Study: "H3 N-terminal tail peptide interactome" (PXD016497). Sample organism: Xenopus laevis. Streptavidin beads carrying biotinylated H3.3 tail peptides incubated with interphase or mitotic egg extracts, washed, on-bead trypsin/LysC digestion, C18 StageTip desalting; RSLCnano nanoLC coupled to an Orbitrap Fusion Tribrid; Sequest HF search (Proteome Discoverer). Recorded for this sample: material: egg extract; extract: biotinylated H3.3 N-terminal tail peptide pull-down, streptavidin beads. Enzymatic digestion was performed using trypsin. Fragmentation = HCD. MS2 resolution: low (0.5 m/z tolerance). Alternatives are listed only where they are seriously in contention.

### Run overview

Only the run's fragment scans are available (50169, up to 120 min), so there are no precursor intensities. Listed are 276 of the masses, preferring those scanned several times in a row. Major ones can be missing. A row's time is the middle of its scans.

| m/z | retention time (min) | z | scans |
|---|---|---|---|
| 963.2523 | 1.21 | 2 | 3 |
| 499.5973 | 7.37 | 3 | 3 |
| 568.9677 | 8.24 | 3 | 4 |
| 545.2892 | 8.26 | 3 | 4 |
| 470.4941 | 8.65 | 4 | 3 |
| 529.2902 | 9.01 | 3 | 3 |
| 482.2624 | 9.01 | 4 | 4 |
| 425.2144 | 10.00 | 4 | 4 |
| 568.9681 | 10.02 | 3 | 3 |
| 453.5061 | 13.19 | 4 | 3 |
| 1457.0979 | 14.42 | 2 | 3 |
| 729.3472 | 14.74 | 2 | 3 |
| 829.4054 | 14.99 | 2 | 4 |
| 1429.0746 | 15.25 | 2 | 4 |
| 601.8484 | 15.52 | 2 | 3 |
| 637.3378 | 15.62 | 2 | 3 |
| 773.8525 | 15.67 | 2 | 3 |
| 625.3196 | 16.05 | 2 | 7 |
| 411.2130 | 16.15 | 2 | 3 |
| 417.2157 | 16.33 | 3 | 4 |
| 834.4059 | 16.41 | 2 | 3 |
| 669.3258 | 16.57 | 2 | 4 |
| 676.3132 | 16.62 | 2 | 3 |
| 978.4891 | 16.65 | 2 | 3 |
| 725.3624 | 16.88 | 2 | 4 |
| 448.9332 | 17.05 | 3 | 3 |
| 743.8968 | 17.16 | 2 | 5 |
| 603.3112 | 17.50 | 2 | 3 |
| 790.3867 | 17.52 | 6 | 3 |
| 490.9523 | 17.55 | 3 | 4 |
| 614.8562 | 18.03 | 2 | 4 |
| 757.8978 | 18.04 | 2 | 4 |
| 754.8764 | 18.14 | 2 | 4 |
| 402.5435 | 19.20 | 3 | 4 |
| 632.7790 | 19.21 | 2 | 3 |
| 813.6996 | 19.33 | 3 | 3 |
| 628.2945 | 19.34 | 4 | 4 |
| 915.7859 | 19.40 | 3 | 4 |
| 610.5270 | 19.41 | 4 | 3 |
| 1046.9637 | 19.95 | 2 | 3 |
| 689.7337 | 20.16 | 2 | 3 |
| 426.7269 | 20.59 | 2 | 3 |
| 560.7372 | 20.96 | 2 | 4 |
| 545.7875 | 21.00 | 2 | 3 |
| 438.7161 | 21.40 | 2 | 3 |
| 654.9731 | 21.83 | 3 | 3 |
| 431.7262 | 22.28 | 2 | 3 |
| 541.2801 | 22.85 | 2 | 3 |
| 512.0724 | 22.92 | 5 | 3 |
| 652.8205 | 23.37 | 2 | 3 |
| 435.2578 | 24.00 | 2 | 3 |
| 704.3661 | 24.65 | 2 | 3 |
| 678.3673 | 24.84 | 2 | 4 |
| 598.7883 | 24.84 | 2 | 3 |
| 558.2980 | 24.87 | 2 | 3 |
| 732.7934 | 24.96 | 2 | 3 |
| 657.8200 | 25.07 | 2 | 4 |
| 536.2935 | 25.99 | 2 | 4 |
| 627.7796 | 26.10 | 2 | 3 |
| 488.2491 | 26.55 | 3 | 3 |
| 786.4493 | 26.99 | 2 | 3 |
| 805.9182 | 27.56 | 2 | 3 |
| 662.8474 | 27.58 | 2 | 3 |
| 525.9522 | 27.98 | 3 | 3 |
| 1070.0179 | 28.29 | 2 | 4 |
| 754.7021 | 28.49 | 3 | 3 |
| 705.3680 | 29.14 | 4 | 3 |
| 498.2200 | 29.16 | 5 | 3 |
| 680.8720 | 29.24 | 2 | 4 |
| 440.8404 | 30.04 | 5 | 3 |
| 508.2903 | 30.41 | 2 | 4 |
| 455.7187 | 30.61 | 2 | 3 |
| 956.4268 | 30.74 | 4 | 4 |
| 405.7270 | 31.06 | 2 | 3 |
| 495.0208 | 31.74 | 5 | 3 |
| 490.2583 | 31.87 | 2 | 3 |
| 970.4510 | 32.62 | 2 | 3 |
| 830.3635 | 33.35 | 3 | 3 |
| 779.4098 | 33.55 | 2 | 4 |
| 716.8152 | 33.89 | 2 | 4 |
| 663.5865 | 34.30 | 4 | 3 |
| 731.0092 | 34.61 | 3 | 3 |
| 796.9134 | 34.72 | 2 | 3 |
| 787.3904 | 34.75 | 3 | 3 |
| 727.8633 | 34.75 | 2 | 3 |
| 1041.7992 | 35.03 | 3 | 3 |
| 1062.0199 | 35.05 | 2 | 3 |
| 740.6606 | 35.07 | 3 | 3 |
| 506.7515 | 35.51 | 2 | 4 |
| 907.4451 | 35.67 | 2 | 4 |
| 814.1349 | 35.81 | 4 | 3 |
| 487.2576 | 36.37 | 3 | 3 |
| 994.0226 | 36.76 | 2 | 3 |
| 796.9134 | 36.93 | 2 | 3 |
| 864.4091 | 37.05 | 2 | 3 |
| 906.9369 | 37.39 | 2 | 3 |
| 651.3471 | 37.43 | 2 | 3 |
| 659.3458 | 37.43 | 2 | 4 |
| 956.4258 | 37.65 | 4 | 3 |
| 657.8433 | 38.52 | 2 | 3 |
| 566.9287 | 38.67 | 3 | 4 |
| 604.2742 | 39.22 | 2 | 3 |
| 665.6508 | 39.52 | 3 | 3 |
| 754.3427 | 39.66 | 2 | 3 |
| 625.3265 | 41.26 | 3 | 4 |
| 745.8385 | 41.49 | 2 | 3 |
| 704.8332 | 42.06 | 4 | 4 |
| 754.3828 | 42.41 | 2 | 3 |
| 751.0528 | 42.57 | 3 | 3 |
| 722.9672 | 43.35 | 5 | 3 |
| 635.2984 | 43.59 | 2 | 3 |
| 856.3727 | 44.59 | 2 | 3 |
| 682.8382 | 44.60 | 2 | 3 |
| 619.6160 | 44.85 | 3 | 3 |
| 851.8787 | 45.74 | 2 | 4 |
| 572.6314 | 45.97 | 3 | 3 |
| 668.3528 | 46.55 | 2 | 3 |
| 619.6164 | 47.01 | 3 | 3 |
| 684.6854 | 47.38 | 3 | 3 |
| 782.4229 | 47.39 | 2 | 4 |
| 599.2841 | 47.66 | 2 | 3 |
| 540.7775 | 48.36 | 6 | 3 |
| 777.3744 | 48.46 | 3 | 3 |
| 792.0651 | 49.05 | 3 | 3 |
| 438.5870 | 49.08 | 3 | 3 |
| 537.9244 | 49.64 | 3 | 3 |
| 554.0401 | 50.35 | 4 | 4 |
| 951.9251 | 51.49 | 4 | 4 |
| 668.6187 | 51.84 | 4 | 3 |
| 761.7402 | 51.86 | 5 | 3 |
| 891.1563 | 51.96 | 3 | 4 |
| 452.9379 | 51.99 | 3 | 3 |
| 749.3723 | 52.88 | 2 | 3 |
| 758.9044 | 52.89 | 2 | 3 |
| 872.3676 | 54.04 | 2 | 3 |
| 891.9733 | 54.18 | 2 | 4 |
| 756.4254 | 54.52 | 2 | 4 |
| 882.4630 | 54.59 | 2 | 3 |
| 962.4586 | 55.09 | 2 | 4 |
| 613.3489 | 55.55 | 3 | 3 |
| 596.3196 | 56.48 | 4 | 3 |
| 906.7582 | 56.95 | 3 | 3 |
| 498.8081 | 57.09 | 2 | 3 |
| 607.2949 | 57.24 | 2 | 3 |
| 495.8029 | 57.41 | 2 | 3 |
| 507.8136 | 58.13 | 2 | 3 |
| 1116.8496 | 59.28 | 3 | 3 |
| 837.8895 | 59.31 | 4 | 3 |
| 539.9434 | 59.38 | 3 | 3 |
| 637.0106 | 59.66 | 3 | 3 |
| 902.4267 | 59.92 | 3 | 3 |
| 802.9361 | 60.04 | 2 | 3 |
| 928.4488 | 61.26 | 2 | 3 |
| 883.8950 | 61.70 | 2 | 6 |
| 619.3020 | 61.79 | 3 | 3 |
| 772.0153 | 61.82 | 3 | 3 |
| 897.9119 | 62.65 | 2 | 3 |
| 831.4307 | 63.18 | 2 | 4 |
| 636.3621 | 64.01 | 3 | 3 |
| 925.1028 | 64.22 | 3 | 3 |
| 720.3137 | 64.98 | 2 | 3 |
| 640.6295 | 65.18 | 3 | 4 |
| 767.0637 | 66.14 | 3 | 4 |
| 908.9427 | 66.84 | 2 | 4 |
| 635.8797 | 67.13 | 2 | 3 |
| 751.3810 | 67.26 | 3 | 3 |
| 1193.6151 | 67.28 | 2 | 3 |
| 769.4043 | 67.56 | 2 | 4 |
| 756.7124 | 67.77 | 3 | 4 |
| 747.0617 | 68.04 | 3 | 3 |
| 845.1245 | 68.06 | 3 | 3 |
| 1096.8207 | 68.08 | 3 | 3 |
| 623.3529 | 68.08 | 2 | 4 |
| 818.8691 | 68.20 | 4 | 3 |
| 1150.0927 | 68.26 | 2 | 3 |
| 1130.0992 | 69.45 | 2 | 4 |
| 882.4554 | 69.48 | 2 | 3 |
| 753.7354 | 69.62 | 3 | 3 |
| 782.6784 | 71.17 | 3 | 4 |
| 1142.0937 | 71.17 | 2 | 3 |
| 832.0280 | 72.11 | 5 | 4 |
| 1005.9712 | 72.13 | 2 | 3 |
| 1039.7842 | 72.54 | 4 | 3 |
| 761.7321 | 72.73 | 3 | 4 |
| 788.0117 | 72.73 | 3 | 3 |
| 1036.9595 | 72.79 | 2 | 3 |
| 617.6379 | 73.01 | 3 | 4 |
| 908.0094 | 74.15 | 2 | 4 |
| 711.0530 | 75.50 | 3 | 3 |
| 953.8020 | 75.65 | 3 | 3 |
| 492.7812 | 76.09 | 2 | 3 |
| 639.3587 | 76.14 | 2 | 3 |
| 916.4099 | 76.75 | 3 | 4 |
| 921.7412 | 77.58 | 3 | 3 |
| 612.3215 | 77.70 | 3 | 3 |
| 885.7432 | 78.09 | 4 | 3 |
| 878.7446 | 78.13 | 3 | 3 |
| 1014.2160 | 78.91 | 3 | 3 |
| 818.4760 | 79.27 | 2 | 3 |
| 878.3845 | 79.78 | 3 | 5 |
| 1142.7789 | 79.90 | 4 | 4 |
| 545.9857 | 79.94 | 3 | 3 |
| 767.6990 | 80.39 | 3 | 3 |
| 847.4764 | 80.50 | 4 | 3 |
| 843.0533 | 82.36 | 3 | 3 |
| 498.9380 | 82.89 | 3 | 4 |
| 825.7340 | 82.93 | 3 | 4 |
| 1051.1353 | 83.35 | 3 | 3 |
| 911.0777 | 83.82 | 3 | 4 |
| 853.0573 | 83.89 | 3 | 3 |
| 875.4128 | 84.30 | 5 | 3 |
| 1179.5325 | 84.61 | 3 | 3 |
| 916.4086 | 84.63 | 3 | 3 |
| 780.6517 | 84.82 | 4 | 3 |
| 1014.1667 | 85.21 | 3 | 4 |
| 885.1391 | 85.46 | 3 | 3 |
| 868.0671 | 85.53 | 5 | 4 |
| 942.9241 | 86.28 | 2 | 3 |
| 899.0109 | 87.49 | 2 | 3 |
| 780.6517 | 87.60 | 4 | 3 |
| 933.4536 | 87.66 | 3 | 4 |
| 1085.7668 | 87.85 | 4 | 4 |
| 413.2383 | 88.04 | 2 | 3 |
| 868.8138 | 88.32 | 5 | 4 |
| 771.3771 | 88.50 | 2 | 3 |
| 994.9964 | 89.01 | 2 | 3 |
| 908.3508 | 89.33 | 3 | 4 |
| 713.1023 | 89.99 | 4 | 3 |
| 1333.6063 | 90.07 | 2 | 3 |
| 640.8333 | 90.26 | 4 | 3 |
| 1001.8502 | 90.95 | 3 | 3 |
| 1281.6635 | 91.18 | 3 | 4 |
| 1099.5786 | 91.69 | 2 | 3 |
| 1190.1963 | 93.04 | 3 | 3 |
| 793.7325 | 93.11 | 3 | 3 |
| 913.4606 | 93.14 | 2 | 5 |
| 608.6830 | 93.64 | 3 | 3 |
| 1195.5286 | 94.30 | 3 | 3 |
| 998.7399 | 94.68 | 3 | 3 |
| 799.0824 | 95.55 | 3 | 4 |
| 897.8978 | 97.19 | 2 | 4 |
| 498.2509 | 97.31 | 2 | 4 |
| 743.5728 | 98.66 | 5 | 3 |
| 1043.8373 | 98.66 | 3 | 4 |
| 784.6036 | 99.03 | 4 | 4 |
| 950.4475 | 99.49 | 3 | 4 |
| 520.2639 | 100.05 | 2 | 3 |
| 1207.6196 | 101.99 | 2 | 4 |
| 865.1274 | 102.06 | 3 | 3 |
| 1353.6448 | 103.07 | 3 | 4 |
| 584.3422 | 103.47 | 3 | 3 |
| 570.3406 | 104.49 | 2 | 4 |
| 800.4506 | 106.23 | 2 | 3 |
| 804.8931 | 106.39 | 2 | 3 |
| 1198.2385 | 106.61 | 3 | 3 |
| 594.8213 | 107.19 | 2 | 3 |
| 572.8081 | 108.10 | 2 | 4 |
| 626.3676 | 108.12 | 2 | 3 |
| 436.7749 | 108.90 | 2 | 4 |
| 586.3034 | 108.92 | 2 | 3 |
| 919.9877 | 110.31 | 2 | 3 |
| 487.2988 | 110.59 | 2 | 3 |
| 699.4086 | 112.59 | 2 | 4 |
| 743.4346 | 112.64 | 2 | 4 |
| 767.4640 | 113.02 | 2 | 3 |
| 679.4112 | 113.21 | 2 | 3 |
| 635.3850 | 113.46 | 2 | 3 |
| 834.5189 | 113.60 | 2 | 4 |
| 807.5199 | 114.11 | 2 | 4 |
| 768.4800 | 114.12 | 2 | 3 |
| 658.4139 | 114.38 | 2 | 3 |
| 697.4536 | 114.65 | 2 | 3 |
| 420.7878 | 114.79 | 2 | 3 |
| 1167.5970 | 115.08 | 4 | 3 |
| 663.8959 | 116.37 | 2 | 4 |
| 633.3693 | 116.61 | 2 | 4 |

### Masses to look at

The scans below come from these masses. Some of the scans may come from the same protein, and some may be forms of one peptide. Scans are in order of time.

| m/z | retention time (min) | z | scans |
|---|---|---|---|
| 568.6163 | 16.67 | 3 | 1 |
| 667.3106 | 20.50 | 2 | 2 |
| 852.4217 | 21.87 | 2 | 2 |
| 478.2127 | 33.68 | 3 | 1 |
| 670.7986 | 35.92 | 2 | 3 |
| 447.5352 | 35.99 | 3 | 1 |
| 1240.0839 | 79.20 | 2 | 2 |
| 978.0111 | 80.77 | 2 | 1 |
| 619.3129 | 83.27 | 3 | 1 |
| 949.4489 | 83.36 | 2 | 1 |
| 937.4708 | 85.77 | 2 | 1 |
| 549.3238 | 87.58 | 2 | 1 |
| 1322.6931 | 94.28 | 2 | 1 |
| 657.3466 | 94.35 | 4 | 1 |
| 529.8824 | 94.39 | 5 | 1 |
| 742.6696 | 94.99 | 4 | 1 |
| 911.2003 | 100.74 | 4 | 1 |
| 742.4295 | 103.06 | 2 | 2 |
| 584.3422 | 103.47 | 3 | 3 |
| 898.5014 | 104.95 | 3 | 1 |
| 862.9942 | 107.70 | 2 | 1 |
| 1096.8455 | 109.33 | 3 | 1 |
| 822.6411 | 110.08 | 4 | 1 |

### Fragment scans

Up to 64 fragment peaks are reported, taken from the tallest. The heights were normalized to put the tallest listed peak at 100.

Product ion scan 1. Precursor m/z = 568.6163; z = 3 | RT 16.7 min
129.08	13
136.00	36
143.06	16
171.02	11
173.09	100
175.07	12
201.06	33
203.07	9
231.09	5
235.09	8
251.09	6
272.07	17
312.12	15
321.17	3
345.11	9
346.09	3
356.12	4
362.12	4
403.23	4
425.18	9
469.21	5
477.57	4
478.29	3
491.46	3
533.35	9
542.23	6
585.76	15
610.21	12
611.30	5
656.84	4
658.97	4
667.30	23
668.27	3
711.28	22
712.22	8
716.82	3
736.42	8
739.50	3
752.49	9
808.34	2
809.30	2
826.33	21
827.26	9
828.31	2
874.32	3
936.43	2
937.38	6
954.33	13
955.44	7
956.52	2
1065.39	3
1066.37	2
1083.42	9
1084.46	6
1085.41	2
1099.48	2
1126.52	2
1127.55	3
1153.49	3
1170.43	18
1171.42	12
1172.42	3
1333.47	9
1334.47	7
Fragment ions:
175.07 y1
312.12 y2
425.18 y3
610.21 y5
711.28 y6
826.33 y7
954.33 y8
477.57 y8(2+)
1083.42 y9
542.23 y9(2+)
1170.43 y10
585.76 y10(2+)
1333.47 y11
667.30 y11(2+)
716.82 y12(2+)
752.49 y13(2+)
201.06 b2
272.07 b3
808.34 y7-H2O
809.30 y7-NH3
937.38 y8-NH3
1065.39 y9-H2O
533.35 y9-H2O(2+)
173.09 a2
136.00 immonium Y
611.30 y5 isotope
712.22 y6 isotope
827.26 y7 isotope
955.44 y8 isotope
1066.37 y9-H2O isotope
1084.46 y9 isotope
1171.42 y10 isotope
1334.47 y11 isotope
Match: TVAVYSEQDTGQIHR
Posterior probability: 99%
Alternative assignments: nothing close
Protein: Pyruvate carboxylase (LOC108715122, A0A1L8GCZ4)

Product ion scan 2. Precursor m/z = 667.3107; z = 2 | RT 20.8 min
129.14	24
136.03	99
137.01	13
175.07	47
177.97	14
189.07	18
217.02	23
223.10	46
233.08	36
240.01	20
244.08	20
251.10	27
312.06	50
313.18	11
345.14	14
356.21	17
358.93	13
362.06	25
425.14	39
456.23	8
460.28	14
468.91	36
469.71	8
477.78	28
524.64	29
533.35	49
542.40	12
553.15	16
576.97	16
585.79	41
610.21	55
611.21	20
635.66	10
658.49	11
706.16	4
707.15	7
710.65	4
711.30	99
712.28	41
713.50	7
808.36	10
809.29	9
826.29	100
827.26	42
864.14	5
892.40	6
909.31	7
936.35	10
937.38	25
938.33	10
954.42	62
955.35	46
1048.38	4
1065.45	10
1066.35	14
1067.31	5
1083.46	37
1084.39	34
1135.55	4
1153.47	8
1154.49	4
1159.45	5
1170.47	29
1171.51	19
Against scan 1, the neutral mass is about 370.22 Da lighter. The peaks in common include that scan's y6, y7, y8, y8(2+), y9, y9(2+), y10 and y10(2+).
Fragment ions:
175.07 y1
312.06 y2
425.14 y3
553.15 y4
610.21 y5
711.30 y6
356.21 y6(2+)
826.29 y7
954.42 y8
477.78 y8(2+)
1083.46 y9
542.40 y9(2+)
1170.47 y10
585.79 y10(2+)
251.10 b2
909.31 b8
1159.45 b10
808.36 y7-H2O
936.35 y8-H2O
937.38 y8-NH3
1065.45 y9-H2O
1066.35 y9-NH3
1153.47 y10-NH3
233.08 b2-H2O
362.06 b3-H2O
706.16 b6-H2O
707.15 b6-NH3
892.40 b8-NH3
223.10 a2
658.49 precursor-H2O(2+)
611.21 y5 isotope
712.28 y6 isotope
827.26 y7 isotope
938.33 y8-NH3 isotope
955.35 y8 isotope
1067.31 y9-NH3 isotope
1154.49 y10-NH3 isotope
1171.51 y10 isotope
Match: YSEQDTGQIHR
Posterior probability: 99%
Alternative assignments: nothing close
Protein: Pyruvate carboxylase (LOC108715122, A0A1L8GCZ4)

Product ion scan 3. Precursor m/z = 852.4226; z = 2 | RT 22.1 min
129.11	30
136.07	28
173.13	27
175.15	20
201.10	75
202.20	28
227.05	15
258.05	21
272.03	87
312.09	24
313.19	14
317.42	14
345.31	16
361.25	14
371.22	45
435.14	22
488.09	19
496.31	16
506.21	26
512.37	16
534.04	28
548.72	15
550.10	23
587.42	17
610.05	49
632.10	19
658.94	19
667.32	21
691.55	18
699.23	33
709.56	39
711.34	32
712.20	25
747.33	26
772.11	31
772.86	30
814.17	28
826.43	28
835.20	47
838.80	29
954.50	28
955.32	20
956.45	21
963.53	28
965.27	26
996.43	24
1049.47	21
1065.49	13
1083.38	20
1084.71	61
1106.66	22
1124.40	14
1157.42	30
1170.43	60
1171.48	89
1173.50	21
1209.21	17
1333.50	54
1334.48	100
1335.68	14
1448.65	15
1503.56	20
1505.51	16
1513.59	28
The same neutral mass as scan 1, at another charge, but 5 min later. Shared peaks include scan 1's y5, y6, y7, y8, y9, y10, y11 and y11(2+).
Fragment ions:
175.15 y1
312.09 y2
610.05 y5
711.34 y6
826.43 y7
954.50 y8
1083.38 y9
1170.43 y10
1333.50 y11
667.32 y11(2+)
1503.56 y13
201.10 b2
272.03 b3
371.22 b4
534.04 b5
1065.49 y9-H2O
173.13 a2
506.21 a5
136.07 immonium Y
955.32 y8 isotope
Match: TVAVYSEQDTGQIHR
Posterior probability: 99%
Alternative assignments: nothing close
Protein: Pyruvate carboxylase (LOC108715122, A0A1L8GCZ4)

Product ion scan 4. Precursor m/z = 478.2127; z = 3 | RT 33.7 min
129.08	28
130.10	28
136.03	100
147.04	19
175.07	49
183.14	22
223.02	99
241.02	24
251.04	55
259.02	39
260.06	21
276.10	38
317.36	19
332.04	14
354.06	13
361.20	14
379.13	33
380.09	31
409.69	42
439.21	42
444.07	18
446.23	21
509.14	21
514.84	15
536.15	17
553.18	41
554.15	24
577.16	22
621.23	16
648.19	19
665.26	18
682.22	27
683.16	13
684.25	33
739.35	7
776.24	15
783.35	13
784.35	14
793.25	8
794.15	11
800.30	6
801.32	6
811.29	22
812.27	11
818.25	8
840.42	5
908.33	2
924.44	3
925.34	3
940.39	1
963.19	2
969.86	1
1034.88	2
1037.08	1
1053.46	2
Fragment ions:
175.07 y1
276.10 y2
439.21 y3
553.18 y4
682.22 y5
811.29 y6
924.44 y7
1053.46 y8
251.04 b2
509.14 b4
536.15 y4-NH3
793.25 y6-H2O
223.02 a2
136.03 immonium Y
683.16 y5 isotope
812.27 y6 isotope
Match: SYEELEENYTR
Posterior probability: 99%
Alternative assignments: nothing close
Protein: Pyruvate carboxylase (LOC108715122, A0A1L8GCZ4)

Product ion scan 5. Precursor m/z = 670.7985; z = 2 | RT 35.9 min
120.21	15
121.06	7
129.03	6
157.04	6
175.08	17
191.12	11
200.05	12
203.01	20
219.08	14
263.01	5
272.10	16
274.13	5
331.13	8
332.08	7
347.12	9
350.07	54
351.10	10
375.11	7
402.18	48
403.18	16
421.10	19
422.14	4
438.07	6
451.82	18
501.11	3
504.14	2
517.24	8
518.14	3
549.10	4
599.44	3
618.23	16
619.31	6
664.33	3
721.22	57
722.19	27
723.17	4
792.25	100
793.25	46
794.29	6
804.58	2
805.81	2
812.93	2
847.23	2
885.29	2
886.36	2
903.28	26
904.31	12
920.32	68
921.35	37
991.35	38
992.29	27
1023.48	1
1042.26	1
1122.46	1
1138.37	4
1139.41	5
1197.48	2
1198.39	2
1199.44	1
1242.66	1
Fragment ions:
175.08 y1
274.13 y2
331.13 y3
402.18 y4
517.24 y5
618.23 y6
721.22 y7
792.25 y8
920.32 y9
991.35 y10
203.01 b2
350.07 b3
421.10 b4
549.10 b5
723.17 b7
157.04 y1-H2O
903.28 y9-NH3
451.82 y9-H2O(2+)
351.10 b3 isotope
422.14 b4 isotope
518.14 y5 isotope
619.31 y6 isotope
722.19 y7 isotope
793.25 y8 isotope
904.31 y9-NH3 isotope
921.35 y9 isotope
Match: SDFAQACTDAGVR
Posterior probability: 99%
Alternative assignments: nothing close
Protein: Pyruvate carboxylase (LOC108715122, A0A1L8GCZ4)

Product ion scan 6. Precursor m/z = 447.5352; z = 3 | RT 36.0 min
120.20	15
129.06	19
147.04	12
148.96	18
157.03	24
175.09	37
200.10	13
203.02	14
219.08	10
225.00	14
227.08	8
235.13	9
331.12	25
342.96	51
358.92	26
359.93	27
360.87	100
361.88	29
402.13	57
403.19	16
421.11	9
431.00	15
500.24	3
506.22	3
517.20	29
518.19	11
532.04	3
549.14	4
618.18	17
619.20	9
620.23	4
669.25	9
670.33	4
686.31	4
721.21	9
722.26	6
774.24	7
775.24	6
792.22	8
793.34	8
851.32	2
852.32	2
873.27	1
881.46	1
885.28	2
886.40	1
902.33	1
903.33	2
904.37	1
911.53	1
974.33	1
The same neutral mass as scan 5, in a different charge state and at about the same time. Shared peaks include scan 5's b4, b5, y1, y3, y4, y5, y7 and y8.
Fragment ions:
175.09 y1
331.12 y3
402.13 y4
517.20 y5
721.21 y7
360.87 y7(2+)
792.22 y8
203.02 b2
421.11 b4
549.14 b5
620.23 b6
157.03 y1-H2O
500.24 y5-NH3
774.24 y8-H2O
903.33 y9-NH3
532.04 b5-NH3
618.18 y6 or y12-H2O(2+)
403.19 y4 isotope
518.19 y5 isotope
904.37 y9-NH3 isotope
Match: SDFAQACTDAGVR
Posterior probability: 99%
Alternative assignments: nothing close
Protein: Pyruvate carboxylase (LOC108715122, A0A1L8GCZ4)

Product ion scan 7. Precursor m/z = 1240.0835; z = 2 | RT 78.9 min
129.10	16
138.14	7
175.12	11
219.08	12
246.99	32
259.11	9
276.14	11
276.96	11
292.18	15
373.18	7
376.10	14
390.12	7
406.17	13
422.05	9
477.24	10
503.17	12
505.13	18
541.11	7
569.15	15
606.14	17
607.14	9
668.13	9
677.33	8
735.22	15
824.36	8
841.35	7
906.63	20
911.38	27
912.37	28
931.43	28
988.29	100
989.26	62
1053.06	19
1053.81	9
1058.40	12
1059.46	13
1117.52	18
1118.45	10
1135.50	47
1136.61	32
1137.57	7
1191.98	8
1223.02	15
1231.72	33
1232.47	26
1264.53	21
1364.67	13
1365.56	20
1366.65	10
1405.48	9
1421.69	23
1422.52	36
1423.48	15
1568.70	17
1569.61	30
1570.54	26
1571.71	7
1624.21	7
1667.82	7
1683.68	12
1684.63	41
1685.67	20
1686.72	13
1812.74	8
Fragment ions:
175.12 y1
276.14 y2
390.12 y3
503.17 y4
606.14 y5
735.22 y6
931.43 y8
988.29 y9
1135.50 y10
1364.67 y12
1421.69 y13
1568.70 y14
1683.68 y15
906.63 y16(2+)
246.99 b2
376.10 b3
505.13 b4
668.13 b5
911.38 b7
1058.40 b8
259.11 y2-NH3
373.18 y3-NH3
1117.52 y10-H2O
219.08 a2
477.24 a4
607.14 y5 isotope
989.26 y9 isotope
1136.61 y10 isotope
Match: VFEEYKDFGTQFGPVECLNTR
Posterior probability: 99%
Alternative assignments: nothing close
Protein: a variant or close relative of Pyruvate carboxylase (LOC108715122, A0A1L8GCZ4)

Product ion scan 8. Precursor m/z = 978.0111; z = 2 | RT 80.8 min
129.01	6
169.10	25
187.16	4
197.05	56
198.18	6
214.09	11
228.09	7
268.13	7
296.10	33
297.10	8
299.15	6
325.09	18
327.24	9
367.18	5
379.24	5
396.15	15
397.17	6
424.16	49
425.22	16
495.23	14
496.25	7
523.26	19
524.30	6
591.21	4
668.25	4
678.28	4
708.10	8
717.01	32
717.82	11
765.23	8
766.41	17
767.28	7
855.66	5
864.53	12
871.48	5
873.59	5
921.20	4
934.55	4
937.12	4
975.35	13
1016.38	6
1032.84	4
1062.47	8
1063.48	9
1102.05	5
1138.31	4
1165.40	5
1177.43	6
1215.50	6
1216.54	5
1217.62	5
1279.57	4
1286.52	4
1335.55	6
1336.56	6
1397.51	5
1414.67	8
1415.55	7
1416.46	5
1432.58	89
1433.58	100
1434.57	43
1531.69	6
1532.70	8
Fragment ions:
678.28 y6
765.23 y7
975.35 y9
1062.47 y10
1177.43 y11
1335.55 y13
668.25 y13(2+)
1432.58 y14
717.01 y14(2+)
1531.69 y15
766.41 y15(2+)
864.53 y17(2+)
228.09 b3
325.09 b4
424.16 b5
523.26 b6
1414.67 y14-H2O
396.15 a5
495.23 a6
425.22 b5 isotope
524.30 b6 isotope
1433.58 y14 isotope
Match: AGVPVVPGTDSPISCLTE(me)AK
Posterior probability: 55%
Alternative assignments: AGVPVVPGTDSPISCLTEAK(me) (25%)
Positional isomers that this scan does not fully resolve.
Protein: Pyruvate carboxylase (LOC108715122, A0A1L8GCZ4), if the peptide is right

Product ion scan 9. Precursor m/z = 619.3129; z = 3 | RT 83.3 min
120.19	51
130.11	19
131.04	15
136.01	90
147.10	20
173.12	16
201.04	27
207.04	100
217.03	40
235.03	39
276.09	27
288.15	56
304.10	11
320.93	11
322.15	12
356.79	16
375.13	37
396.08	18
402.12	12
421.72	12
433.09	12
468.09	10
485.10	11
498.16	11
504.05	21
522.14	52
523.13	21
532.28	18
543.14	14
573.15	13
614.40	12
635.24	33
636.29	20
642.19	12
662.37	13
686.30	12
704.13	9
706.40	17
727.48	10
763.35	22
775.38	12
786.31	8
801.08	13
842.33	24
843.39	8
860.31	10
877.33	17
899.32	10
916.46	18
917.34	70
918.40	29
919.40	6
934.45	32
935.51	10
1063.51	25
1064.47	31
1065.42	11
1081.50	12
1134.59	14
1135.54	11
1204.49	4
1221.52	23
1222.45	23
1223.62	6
Fragment ions:
147.10 y1
276.09 y2
375.13 y3
522.14 y4
635.24 y5
706.40 y6
763.35 y7
877.33 y8
934.45 y9
468.09 y9(2+)
1081.50 y10
235.03 b2
322.15 b3
433.09 b4
504.05 b5
775.38 b8
1221.52 b13
1063.51 y10-H2O
1064.47 y10-NH3
532.28 y10-H2O(2+)
304.10 b3-H2O
686.30 b7-H2O
1204.49 b13-NH3
207.04 a2
217.03 b2-H2O or b4(2+)
120.19 immonium F
136.01 immonium Y
523.13 y4 isotope
935.51 y9 isotope
1065.42 y10-NH3 isotope
Match: AYSE(-h2o)ALSAFGNGALFVEK
Posterior probability: 60%
Alternative assignments: AYS(-h2o)EALSAFGNGALFVEK (15%); AYSEALS(-h2o)AFGNGALFVEK (10%)
Positional isomers that this scan does not fully resolve.
Protein: Pyruvate carboxylase (LOC108715122, A0A1L8GCZ4)

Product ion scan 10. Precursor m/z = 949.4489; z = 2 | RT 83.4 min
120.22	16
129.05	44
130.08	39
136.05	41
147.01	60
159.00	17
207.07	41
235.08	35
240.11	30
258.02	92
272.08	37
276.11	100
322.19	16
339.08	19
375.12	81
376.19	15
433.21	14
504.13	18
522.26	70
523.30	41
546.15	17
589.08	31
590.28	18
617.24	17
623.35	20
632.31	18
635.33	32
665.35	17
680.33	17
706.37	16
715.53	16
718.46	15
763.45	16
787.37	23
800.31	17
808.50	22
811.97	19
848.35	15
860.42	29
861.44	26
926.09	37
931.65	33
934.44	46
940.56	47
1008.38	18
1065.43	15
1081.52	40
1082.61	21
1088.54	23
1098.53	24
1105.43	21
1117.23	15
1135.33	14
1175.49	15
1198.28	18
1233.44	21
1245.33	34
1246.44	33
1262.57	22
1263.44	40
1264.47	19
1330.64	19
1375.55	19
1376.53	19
Fragment ions:
147.01 y1
276.11 y2
375.12 y3
522.26 y4
635.33 y5
706.37 y6
763.45 y7
934.44 y9
1081.52 y10
235.08 b2
322.19 b3
546.15 b5
1135.33 b11
1263.44 b13
129.05 y1-H2O
617.24 y5-H2O
860.42 y8-NH3
1175.49 b12-NH3
207.07 a2
940.56 precursor-H2O(2+)
136.05 immonium Y
376.19 y3 isotope
1082.61 y10 isotope
1264.47 b13 isotope
Match: AYSEALSAFGNGALFVEK and an aluminium ion in place of three protons (+23.958 Da), position not fixed by the fragments
Posterior probability: 90%
Alternative assignments: nothing close
Protein: Pyruvate carboxylase (LOC108715122, A0A1L8GCZ4)

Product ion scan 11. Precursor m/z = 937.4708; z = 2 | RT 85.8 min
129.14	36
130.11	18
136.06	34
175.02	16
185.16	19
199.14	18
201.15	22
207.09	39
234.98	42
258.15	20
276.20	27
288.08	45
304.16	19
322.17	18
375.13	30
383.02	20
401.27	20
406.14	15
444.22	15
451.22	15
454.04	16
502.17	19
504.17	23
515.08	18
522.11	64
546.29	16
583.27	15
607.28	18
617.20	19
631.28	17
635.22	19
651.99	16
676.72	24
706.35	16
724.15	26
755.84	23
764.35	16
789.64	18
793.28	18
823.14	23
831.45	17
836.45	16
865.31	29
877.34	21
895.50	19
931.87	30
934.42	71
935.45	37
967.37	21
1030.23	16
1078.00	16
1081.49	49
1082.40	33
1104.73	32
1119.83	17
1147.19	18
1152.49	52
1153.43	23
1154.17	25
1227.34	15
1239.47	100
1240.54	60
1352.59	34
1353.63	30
Relative to scan 10, this peptide measures about 23.96 Da lighter. The peaks in common include that scan's b2, b3, y2, y3, y6, y9 and y10.
Fragment ions:
276.20 y2
375.13 y3
706.35 y6
877.34 y8
934.42 y9
1081.49 y10
1152.49 y11
1352.59 y13
676.72 y13(2+)
234.98 b2
322.17 b3
451.22 b4
793.28 b8
258.15 y2-H2O
304.16 b3-H2O
617.20 b6-H2O
207.09 a2
607.28 a6
504.17 y4-H2O or b5-H2O
522.11 b5 or y4
635.22 b6 or y5
1239.47 y12 or b13
136.06 immonium Y
935.45 y9 isotope
1082.40 y10 isotope
1153.43 y11 isotope
1353.63 y13 isotope
Match: AYSEALSAFGNGALFVEK
Posterior probability: 99%
Alternative assignments: nothing close
Protein: Pyruvate carboxylase (LOC108715122, A0A1L8GCZ4)

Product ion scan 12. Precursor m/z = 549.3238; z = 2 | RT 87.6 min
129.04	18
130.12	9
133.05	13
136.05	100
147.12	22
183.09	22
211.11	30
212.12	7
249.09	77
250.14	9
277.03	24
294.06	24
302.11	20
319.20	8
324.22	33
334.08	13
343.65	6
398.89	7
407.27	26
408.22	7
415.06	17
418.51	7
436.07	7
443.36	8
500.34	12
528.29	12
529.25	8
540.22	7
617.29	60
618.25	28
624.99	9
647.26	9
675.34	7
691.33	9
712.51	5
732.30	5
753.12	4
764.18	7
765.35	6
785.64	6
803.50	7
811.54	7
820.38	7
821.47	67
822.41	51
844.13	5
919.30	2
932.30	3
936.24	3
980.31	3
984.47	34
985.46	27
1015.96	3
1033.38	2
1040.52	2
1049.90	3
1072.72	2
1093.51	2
Fragment ions:
147.12 y1
294.06 y2
407.27 y3
617.29 y5
821.47 y7
984.47 y8
277.03 b2
334.08 b3
691.33 b6
129.04 y1-H2O
803.50 y7-H2O
249.09 a2
540.22 precursor-H2O(2+)
136.05 immonium Y
408.22 y3 isotope
618.25 y5 isotope
985.46 y8 isotope
Match: IYGFPIIFK
Posterior probability: 99%
Alternative assignments: nothing close
Protein: Pyruvate carboxylase (LOC108715122, A0A1L8GCZ4)

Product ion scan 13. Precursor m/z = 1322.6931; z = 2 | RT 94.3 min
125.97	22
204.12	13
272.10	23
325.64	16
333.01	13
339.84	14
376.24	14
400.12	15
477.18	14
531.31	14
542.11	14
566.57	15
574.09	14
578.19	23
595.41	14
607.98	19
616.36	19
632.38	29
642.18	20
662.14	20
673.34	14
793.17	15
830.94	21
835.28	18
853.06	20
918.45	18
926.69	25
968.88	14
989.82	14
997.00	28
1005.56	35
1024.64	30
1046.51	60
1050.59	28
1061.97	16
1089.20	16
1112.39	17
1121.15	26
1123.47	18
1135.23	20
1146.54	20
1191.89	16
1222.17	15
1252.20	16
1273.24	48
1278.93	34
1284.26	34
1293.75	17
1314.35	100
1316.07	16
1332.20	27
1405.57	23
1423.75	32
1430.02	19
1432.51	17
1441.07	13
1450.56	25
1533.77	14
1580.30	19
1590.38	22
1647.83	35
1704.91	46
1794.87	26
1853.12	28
Compared with scan 11, this peptide measures about 770.44 Da heavier. Recurring here: that scan's b8. Moved by the same mass, divided by the ion's charge: that scan's y2 to 1046.51 (y8 here), y8 to 1647.83 (y14 here), y9 to 1704.91 (y15 here), y13(2+) to 1061.97 (y19(2+) here).
Fragment ions:
272.10 y2
400.12 y3
642.18 y5
1046.51 y8
1533.77 y13
1647.83 y14
1704.91 y15
853.06 y15(2+)
926.69 y16(2+)
1005.56 y18(2+)
1061.97 y19(2+)
793.17 b8
Match: AYSEALSAFGNGALFVEKFIEKPR
Posterior probability: 90%
Alternative assignments: nothing close
Protein: Pyruvate carboxylase (LOC108715122, A0A1L8GCZ4)

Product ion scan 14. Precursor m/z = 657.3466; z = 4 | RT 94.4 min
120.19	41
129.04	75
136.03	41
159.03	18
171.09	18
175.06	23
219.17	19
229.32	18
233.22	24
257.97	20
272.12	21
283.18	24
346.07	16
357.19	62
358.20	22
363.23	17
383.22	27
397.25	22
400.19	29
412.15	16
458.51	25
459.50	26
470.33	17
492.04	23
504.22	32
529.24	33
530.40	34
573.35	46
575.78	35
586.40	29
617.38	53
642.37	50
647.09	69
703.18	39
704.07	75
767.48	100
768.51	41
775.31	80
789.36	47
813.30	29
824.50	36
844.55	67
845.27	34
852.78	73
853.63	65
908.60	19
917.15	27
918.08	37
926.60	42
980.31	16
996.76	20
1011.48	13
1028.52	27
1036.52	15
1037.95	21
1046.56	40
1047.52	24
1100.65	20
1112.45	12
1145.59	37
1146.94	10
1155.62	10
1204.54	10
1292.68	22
Fragment ions:
175.06 y1
272.12 y2
400.19 y3
529.24 y4
642.37 y5
789.36 y6
459.50 y7(2+)
1046.56 y8
1145.59 y9
573.35 y9(2+)
1292.68 y10
647.09 y10(2+)
767.48 y13(2+)
824.50 y14(2+)
926.60 y16(2+)
504.22 b5
617.38 b6
775.31 b8
575.78 b12(2+)
383.22 y3-NH3
1028.52 y8-H2O
852.78 y15(2+) or y23(3+)
120.19 immonium F
136.03 immonium Y
1047.52 y8 isotope
Match: AYS(-h2o)EALSAFGNGALFVEKFIEKPR
Posterior probability: 35%
Alternative assignments: AYSEALS(-h2o)AFGNGALFVEKFIEKPR (30%); AYSE(-h2o)ALSAFGNGALFVEKFIEKPR (20%)
Positional isomers that this scan does not fully resolve.
Protein: Pyruvate carboxylase (LOC108715122, A0A1L8GCZ4)

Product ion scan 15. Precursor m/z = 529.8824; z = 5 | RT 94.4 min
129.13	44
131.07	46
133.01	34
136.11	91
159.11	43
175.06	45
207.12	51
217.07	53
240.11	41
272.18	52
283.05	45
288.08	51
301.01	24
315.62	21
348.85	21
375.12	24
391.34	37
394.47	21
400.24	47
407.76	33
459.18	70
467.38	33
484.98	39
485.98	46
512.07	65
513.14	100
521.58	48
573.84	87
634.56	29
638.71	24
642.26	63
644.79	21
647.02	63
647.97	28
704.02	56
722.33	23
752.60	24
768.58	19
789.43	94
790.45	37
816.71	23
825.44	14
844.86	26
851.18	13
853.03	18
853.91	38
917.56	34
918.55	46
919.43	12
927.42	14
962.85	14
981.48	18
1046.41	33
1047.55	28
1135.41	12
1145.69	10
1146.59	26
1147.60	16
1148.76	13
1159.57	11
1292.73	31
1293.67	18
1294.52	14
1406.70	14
Fragment ions:
175.06 y1
272.18 y2
400.24 y3
642.26 y5
789.43 y6
917.56 y7
1145.69 y9
1292.73 y10
647.02 y10(2+)
512.07 y13(3+)
853.03 y15(2+)
722.33 b7
217.07 b2-H2O
207.12 a2
136.11 immonium Y
790.45 y6 isotope
1293.67 y10 isotope
Match: AYSEALSAFGNGALFVEKFIEKPR at M+1
Posterior probability: 98%
Alternative assignments: nothing close
Protein: Pyruvate carboxylase (LOC108715122, A0A1L8GCZ4)

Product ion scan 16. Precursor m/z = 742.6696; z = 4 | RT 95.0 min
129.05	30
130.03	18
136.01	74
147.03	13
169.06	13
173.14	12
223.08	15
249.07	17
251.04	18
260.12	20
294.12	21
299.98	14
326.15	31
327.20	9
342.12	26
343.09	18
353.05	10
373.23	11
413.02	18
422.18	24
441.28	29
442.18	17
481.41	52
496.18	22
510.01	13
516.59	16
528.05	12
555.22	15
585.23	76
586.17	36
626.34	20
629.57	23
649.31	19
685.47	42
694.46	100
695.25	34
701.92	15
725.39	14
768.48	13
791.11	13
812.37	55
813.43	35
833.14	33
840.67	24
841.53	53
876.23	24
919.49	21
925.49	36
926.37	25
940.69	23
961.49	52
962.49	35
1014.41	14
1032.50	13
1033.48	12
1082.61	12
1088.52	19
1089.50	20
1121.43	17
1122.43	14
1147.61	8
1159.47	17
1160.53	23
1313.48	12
Fragment ions:
147.03 y1
260.12 y2
373.23 y3
585.23 y5
812.37 y7
925.49 y8
1088.52 y9
1159.47 y10
791.11 y14(2+)
876.23 y16(2+)
919.49 b8
1032.50 b9
516.59 b9(2+)
1089.50 b10
694.46 b13(2+)
528.05 b15(3+)
940.69 b18(2+)
1014.41 b9-H2O
685.47 b13-H2O(2+)
299.98 a3
129.05 y1-H2O or b2(2+)
555.22 b5-NH3 or b16-H2O(3+)
136.01 immonium Y
586.17 y5 isotope
813.43 y7 isotope
926.37 y8 isotope
Match: QKADEAYLIGKGLPPVQAYLNIPDIIK
Posterior probability: 99%
Alternative assignments: nothing close
Protein: Pyruvate carboxylase (LOC108715122, A0A1L8GCZ4)

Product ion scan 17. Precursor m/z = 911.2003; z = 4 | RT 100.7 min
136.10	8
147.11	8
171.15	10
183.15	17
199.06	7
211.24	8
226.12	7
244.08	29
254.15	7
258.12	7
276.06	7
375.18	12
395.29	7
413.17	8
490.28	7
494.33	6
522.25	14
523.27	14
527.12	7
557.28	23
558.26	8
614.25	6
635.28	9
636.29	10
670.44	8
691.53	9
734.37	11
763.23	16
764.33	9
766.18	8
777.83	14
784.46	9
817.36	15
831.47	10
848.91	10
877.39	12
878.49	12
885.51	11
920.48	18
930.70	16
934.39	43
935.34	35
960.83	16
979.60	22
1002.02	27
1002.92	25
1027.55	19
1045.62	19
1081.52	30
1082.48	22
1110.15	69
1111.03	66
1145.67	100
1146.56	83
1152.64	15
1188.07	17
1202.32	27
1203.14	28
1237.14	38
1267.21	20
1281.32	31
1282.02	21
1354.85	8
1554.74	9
Against scan 11, the neutral mass is about 1767.85 Da heavier. The peaks in common include scan 11's y2, y3, y8, y9, y10 and y11.
Fragment ions:
147.11 y1
276.06 y2
375.18 y3
522.25 y4
635.28 y5
763.23 y7
877.39 y8
934.39 y9
1081.52 y10
1152.64 y11
199.06 b2
734.37 b6
920.48 b15(2+)
1002.02 b16(2+)
1045.62 b17(2+)
1110.15 b18(2+)
1145.67 b19(2+)
1202.32 b20(2+)
1281.32 b22(2+)
1354.85 b23(2+)
960.83 b25(3+)
979.60 b26(3+)
258.12 y2-H2O
171.15 a2
136.10 immonium Y
764.33 y7 isotope
1082.48 y10 isotope
Match: VVRSYEELEENYTRAYSEALSAFGNGALFVEK
Posterior probability: 99%
Alternative assignments: nothing close
Protein: Pyruvate carboxylase (LOC108715122, A0A1L8GCZ4)

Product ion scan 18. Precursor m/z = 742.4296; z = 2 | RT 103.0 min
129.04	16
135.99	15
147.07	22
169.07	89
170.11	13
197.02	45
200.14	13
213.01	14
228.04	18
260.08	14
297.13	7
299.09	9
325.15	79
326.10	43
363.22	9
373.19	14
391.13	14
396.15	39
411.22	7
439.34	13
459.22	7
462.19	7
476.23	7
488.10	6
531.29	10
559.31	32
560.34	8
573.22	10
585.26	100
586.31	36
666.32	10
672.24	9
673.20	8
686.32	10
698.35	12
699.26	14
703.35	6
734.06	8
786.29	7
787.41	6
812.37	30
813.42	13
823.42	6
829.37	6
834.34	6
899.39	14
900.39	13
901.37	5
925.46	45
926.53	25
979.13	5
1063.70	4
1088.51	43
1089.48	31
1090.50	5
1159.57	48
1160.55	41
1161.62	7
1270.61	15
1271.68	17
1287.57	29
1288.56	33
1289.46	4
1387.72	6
Relative to scan 16, this peptide measures about 1483.80 Da lighter. Recurring here: that scan's y1, y2, y3, y5, y7, y8, y9 and y10.
Fragment ions:
147.07 y1
260.08 y2
373.19 y3
488.10 y4
585.26 y5
698.35 y6
812.37 y7
925.46 y8
1088.51 y9
1159.57 y10
1287.57 y11
197.02 b2
325.15 b3
396.15 b4
559.31 b5
672.24 b6
786.29 b7
899.39 b8
129.04 y1-H2O
1270.61 y11-NH3
169.07 a2
297.13 a3
531.29 a5
135.99 immonium Y
560.34 b5 isotope
586.31 y5 isotope
813.42 y7 isotope
926.53 y8 isotope
1089.48 y9 isotope
1160.55 y10 isotope
Match: PVQAYLNIPDIIK
Posterior probability: 99%
Alternative assignments: nothing close
Protein: Pyruvate carboxylase (LOC108715122, A0A1L8GCZ4)

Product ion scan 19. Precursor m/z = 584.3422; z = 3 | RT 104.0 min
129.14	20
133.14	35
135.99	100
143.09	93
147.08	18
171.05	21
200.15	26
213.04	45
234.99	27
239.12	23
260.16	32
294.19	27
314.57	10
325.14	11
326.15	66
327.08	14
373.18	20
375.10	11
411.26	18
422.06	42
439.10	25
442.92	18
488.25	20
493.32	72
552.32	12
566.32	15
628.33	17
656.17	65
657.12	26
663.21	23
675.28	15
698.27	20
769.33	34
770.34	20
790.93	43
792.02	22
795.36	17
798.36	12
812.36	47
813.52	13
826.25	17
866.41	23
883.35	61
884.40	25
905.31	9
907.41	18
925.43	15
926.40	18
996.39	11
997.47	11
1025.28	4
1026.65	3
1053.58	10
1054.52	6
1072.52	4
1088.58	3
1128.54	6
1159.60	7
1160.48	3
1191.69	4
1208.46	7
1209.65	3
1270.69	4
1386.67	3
Against scan 18, the neutral mass is about 267.16 Da heavier. Shared peaks include scan 18's y2, y3, y4, y6, y7, y8, y9 and y10. Shifted by that mass: scan 18's b4 to 663.21 (b7 here), b5 to 826.25 (b8 here), b7 to 1053.58 (b10 here).
Fragment ions:
147.08 y1
260.16 y2
373.18 y3
488.25 y4
698.27 y6
812.36 y7
925.43 y8
1088.58 y9
1159.60 y10
1386.67 y12
790.93 y14(2+)
171.05 b2
663.21 b7
826.25 b8
1053.58 b10
129.14 y1-H2O
795.36 y7-NH3
1270.69 y11-NH3
143.09 a2
135.99 immonium Y
813.52 y7 isotope
1054.52 b10 isotope
1160.48 y10 isotope
Match: GLPPVQAYLNIPDIIK
Posterior probability: 99%
Alternative assignments: nothing close
Protein: Pyruvate carboxylase (LOC108715122, A0A1L8GCZ4)

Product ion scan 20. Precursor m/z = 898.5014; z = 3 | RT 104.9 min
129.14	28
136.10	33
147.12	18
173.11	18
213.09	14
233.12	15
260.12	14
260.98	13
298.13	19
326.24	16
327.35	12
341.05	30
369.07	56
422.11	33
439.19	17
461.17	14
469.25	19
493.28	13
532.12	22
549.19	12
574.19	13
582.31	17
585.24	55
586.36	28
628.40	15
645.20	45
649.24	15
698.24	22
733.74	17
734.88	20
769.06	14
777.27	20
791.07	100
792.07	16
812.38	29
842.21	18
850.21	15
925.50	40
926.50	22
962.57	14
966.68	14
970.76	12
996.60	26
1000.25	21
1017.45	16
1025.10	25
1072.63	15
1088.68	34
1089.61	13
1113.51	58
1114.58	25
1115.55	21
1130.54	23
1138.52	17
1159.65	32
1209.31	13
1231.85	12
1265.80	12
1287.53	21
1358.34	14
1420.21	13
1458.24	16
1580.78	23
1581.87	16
Compared with scan 16, this peptide measures about 274.17 Da lighter. Shared peaks include that scan's y1, y2, y5, y7, y8, y9, y10 and y14(2+). Shifted by that mass: scan 16's b8 to 645.20 (b6 here).
Fragment ions:
147.12 y1
260.12 y2
585.24 y5
698.24 y6
812.38 y7
925.50 y8
1088.68 y9
1159.65 y10
1287.53 y11
1580.78 y14
791.07 y14(2+)
1025.10 y19(2+)
298.13 b3
369.07 b4
532.12 b5
645.20 b6
1113.51 b11
1072.63 y20-H2O(2+)
341.05 a4
136.10 immonium Y
586.36 y5 isotope
926.50 y8 isotope
1089.61 y9 isotope
1114.58 b11 isotope
1581.87 y14 isotope
Match: AD(-h2o)EAYLIGKGLPPVQAYLNIPDIIK
Posterior probability: 60%
Alternative assignments: ADE(-h2o)AYLIGKGLPPVQAYLNIPDIIK (30%)
Positional isomers that this scan does not fully resolve.
Protein: Pyruvate carboxylase (LOC108715122, A0A1L8GCZ4)

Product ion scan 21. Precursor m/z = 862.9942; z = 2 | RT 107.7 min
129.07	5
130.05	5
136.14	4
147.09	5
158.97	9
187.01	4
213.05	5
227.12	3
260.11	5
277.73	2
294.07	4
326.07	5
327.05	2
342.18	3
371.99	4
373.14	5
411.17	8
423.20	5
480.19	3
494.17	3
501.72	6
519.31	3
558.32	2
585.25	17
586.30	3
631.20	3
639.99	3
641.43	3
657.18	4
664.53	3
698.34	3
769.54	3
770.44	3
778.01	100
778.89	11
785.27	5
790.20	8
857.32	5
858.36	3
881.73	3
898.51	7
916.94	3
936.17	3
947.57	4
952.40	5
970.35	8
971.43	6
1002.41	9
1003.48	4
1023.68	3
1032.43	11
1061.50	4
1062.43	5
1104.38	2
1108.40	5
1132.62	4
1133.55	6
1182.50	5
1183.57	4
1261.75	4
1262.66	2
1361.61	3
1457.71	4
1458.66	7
Fragment ions:
147.09 y1
260.11 y2
373.14 y3
585.25 y5
698.34 y6
785.27 y7
898.51 y8
1061.50 y9
1132.62 y10
1261.75 y11
1457.71 y13
778.01 y14(2+)
129.07 y1-H2O
130.05 y1-NH3
136.14 immonium Y
586.30 y5 isotope
1262.66 y11 isotope
Match: GLPPVQ(deam)AYLSIPDIIK
Posterior probability: 98%
Alternative assignments: nothing close
Protein: a variant or close relative of Pyruvate carboxylase (LOC108715122, A0A1L8GCZ4)

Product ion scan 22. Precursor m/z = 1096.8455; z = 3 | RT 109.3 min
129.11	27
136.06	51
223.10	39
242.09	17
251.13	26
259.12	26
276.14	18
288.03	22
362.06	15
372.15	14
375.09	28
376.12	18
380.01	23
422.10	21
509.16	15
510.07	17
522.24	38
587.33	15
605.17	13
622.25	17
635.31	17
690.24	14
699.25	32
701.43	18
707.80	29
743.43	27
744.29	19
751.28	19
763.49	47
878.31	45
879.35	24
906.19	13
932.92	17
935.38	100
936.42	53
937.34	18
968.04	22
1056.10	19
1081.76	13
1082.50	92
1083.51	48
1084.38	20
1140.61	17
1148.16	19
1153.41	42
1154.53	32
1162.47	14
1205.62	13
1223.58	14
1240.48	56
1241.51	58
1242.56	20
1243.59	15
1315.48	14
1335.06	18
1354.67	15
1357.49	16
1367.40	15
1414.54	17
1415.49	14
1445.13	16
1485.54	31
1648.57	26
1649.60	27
Compared with scan 17, the neutral mass is about 353.26 Da lighter. The peaks in common include that scan's y2, y3, y4, y5 and y7. Moved by the same mass, divided by the ion's charge: that scan's b15(2+) to 743.43 (b12(2+) here).
Fragment ions:
276.14 y2
375.09 y3
522.24 y4
635.31 y5
763.49 y7
878.31 y8
935.38 y9
1082.50 y10
1153.41 y11
1240.48 y12
1148.16 y21(2+)
251.13 b2
380.01 b3
509.16 b4
622.25 b5
751.28 b6
1414.54 b11
707.80 b11(2+)
1485.54 b12
743.43 b12(2+)
1648.57 b13
932.92 b15(2+)
1223.58 y12-NH3
362.06 b3-H2O
223.10 a2
136.06 immonium Y
879.35 y8 isotope
936.42 y9 isotope
1083.51 y10 isotope
1154.53 y11 isotope
1415.49 b11 isotope
1649.60 b13 isotope
Match: SYEELEENYTRAYSEALSAFGN(deam)GALFVEK
Posterior probability: 98%
Alternative assignments: nothing close
Protein: Pyruvate carboxylase (LOC108715122, A0A1L8GCZ4)

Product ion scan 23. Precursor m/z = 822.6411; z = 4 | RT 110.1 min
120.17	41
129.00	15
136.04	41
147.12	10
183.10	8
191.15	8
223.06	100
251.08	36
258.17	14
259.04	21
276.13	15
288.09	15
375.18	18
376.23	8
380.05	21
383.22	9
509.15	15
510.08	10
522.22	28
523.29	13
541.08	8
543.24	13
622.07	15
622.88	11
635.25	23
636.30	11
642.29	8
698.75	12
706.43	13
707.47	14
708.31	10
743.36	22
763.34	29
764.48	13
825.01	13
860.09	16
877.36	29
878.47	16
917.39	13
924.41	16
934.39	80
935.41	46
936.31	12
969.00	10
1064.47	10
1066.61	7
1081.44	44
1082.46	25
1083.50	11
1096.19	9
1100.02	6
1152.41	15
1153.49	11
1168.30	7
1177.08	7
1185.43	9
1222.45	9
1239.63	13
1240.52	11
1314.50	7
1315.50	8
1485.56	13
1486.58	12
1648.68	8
Against scan 22, this peptide measures about 0.98 Da lighter. Shared peaks include that scan's b12, b12(2+), b13, y2, y3, y4, y5 and y7.
Fragment ions:
147.12 y1
276.13 y2
375.18 y3
522.22 y4
635.25 y5
706.43 y6
763.34 y7
877.36 y8
934.39 y9
1081.44 y10
1152.41 y11
1239.63 y12
251.08 b2
380.05 b3
509.15 b4
622.07 b5
1485.56 b12
743.36 b12(2+)
1648.68 b13
825.01 b13(2+)
129.00 y1-H2O
259.04 y2-NH3
917.39 y9-NH3
1064.47 y10-NH3
1222.45 y12-NH3
1168.30 b20-H2O(2+)
223.06 a2
120.17 immonium F
136.04 immonium Y
636.30 y5 isotope
764.48 y7 isotope
878.47 y8 isotope
935.41 y9 isotope
1082.46 y10 isotope
1153.49 y11 isotope
1240.52 y12 isotope
1486.58 b12 isotope
Match: SYEELEENYTRAYSEALSAFGNGALFVEK
Posterior probability: 99%
Alternative assignments: nothing close
Protein: Pyruvate carboxylase (LOC108715122, A0A1L8GCZ4)

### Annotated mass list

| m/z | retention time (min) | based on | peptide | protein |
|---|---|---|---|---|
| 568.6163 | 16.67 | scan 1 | TVAVYSEQDTGQIHR | Pyruvate carboxylase (A0A1L8GCZ4) |
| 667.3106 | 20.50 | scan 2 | YSEQDTGQIHR | Pyruvate carboxylase (A0A1L8GCZ4) |
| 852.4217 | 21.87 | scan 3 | TVAVYSEQDTGQIHR | Pyruvate carboxylase (A0A1L8GCZ4) |
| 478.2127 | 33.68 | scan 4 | SYEELEENYTR | Pyruvate carboxylase (A0A1L8GCZ4) |
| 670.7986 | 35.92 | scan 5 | SDFAQACTDAGVR | Pyruvate carboxylase (A0A1L8GCZ4) |
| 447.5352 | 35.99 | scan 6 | SDFAQACTDAGVR | Pyruvate carboxylase (A0A1L8GCZ4) |
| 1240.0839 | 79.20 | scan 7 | VFEEYKDFGTQFGPVECLNTR | a variant or close relative of Pyruvate carboxylase (A0A1L8GCZ4) |
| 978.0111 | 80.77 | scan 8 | AGVPVVPGTDSPISCLTE(me)AK (uncertain) | Pyruvate carboxylase (A0A1L8GCZ4), if the peptide is right |
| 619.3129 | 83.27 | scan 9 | AYSE(-h2o)ALSAFGNGALFVEK (site uncertain) | Pyruvate carboxylase (A0A1L8GCZ4) |
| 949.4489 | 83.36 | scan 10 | AYSEALSAFGNGALFVEK + an aluminium ion in place of three protons (+23.958 Da) (site open) | Pyruvate carboxylase (A0A1L8GCZ4) |
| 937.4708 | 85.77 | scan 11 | AYSEALSAFGNGALFVEK | Pyruvate carboxylase (A0A1L8GCZ4) |
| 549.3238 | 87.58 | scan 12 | IYGFPIIFK | Pyruvate carboxylase (A0A1L8GCZ4) |
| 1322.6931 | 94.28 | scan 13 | AYSEALSAFGNGALFVEKFIEKPR | Pyruvate carboxylase (A0A1L8GCZ4) |
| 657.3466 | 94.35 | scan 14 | AYS(-h2o)EALSAFGNGALFVEKFIEKPR (site uncertain) | Pyruvate carboxylase (A0A1L8GCZ4) |
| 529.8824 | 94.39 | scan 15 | AYSEALSAFGNGALFVEKFIEKPR at M+1 | Pyruvate carboxylase (A0A1L8GCZ4) |
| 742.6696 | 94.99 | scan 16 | QKADEAYLIGKGLPPVQAYLNIPDIIK | Pyruvate carboxylase (A0A1L8GCZ4) |
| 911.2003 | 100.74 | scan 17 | VVRSYEELEENYTRAYSEALSAFGNGALFVEK | Pyruvate carboxylase (A0A1L8GCZ4) |
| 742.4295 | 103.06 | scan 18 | PVQAYLNIPDIIK | Pyruvate carboxylase (A0A1L8GCZ4) |
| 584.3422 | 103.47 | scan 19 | GLPPVQAYLNIPDIIK | Pyruvate carboxylase (A0A1L8GCZ4) |
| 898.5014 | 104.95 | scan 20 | AD(-h2o)EAYLIGKGLPPVQAYLNIPDIIK (site uncertain) | Pyruvate carboxylase (A0A1L8GCZ4) |
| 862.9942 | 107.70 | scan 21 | GLPPVQ(deam)AYLSIPDIIK | a variant or close relative of Pyruvate carboxylase (A0A1L8GCZ4) |
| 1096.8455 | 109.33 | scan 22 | SYEELEENYTRAYSEALSAFGN(deam)GALFVEK | Pyruvate carboxylase (A0A1L8GCZ4) |
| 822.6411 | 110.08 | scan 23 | SYEELEENYTRAYSEALSAFGNGALFVEK | Pyruvate carboxylase (A0A1L8GCZ4) |

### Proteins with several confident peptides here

- Scans 1, 2, 3, 4, 5, 6, 7, 9, 10, 11, 12, 13, 14, 15, 16, 17, 18, 19, 20, 21, 22 and 23: 15 peptides of Pyruvate carboxylase (LOC108715122, A0A1L8GCZ4) or of its close relatives. Scan 8 may belong here too.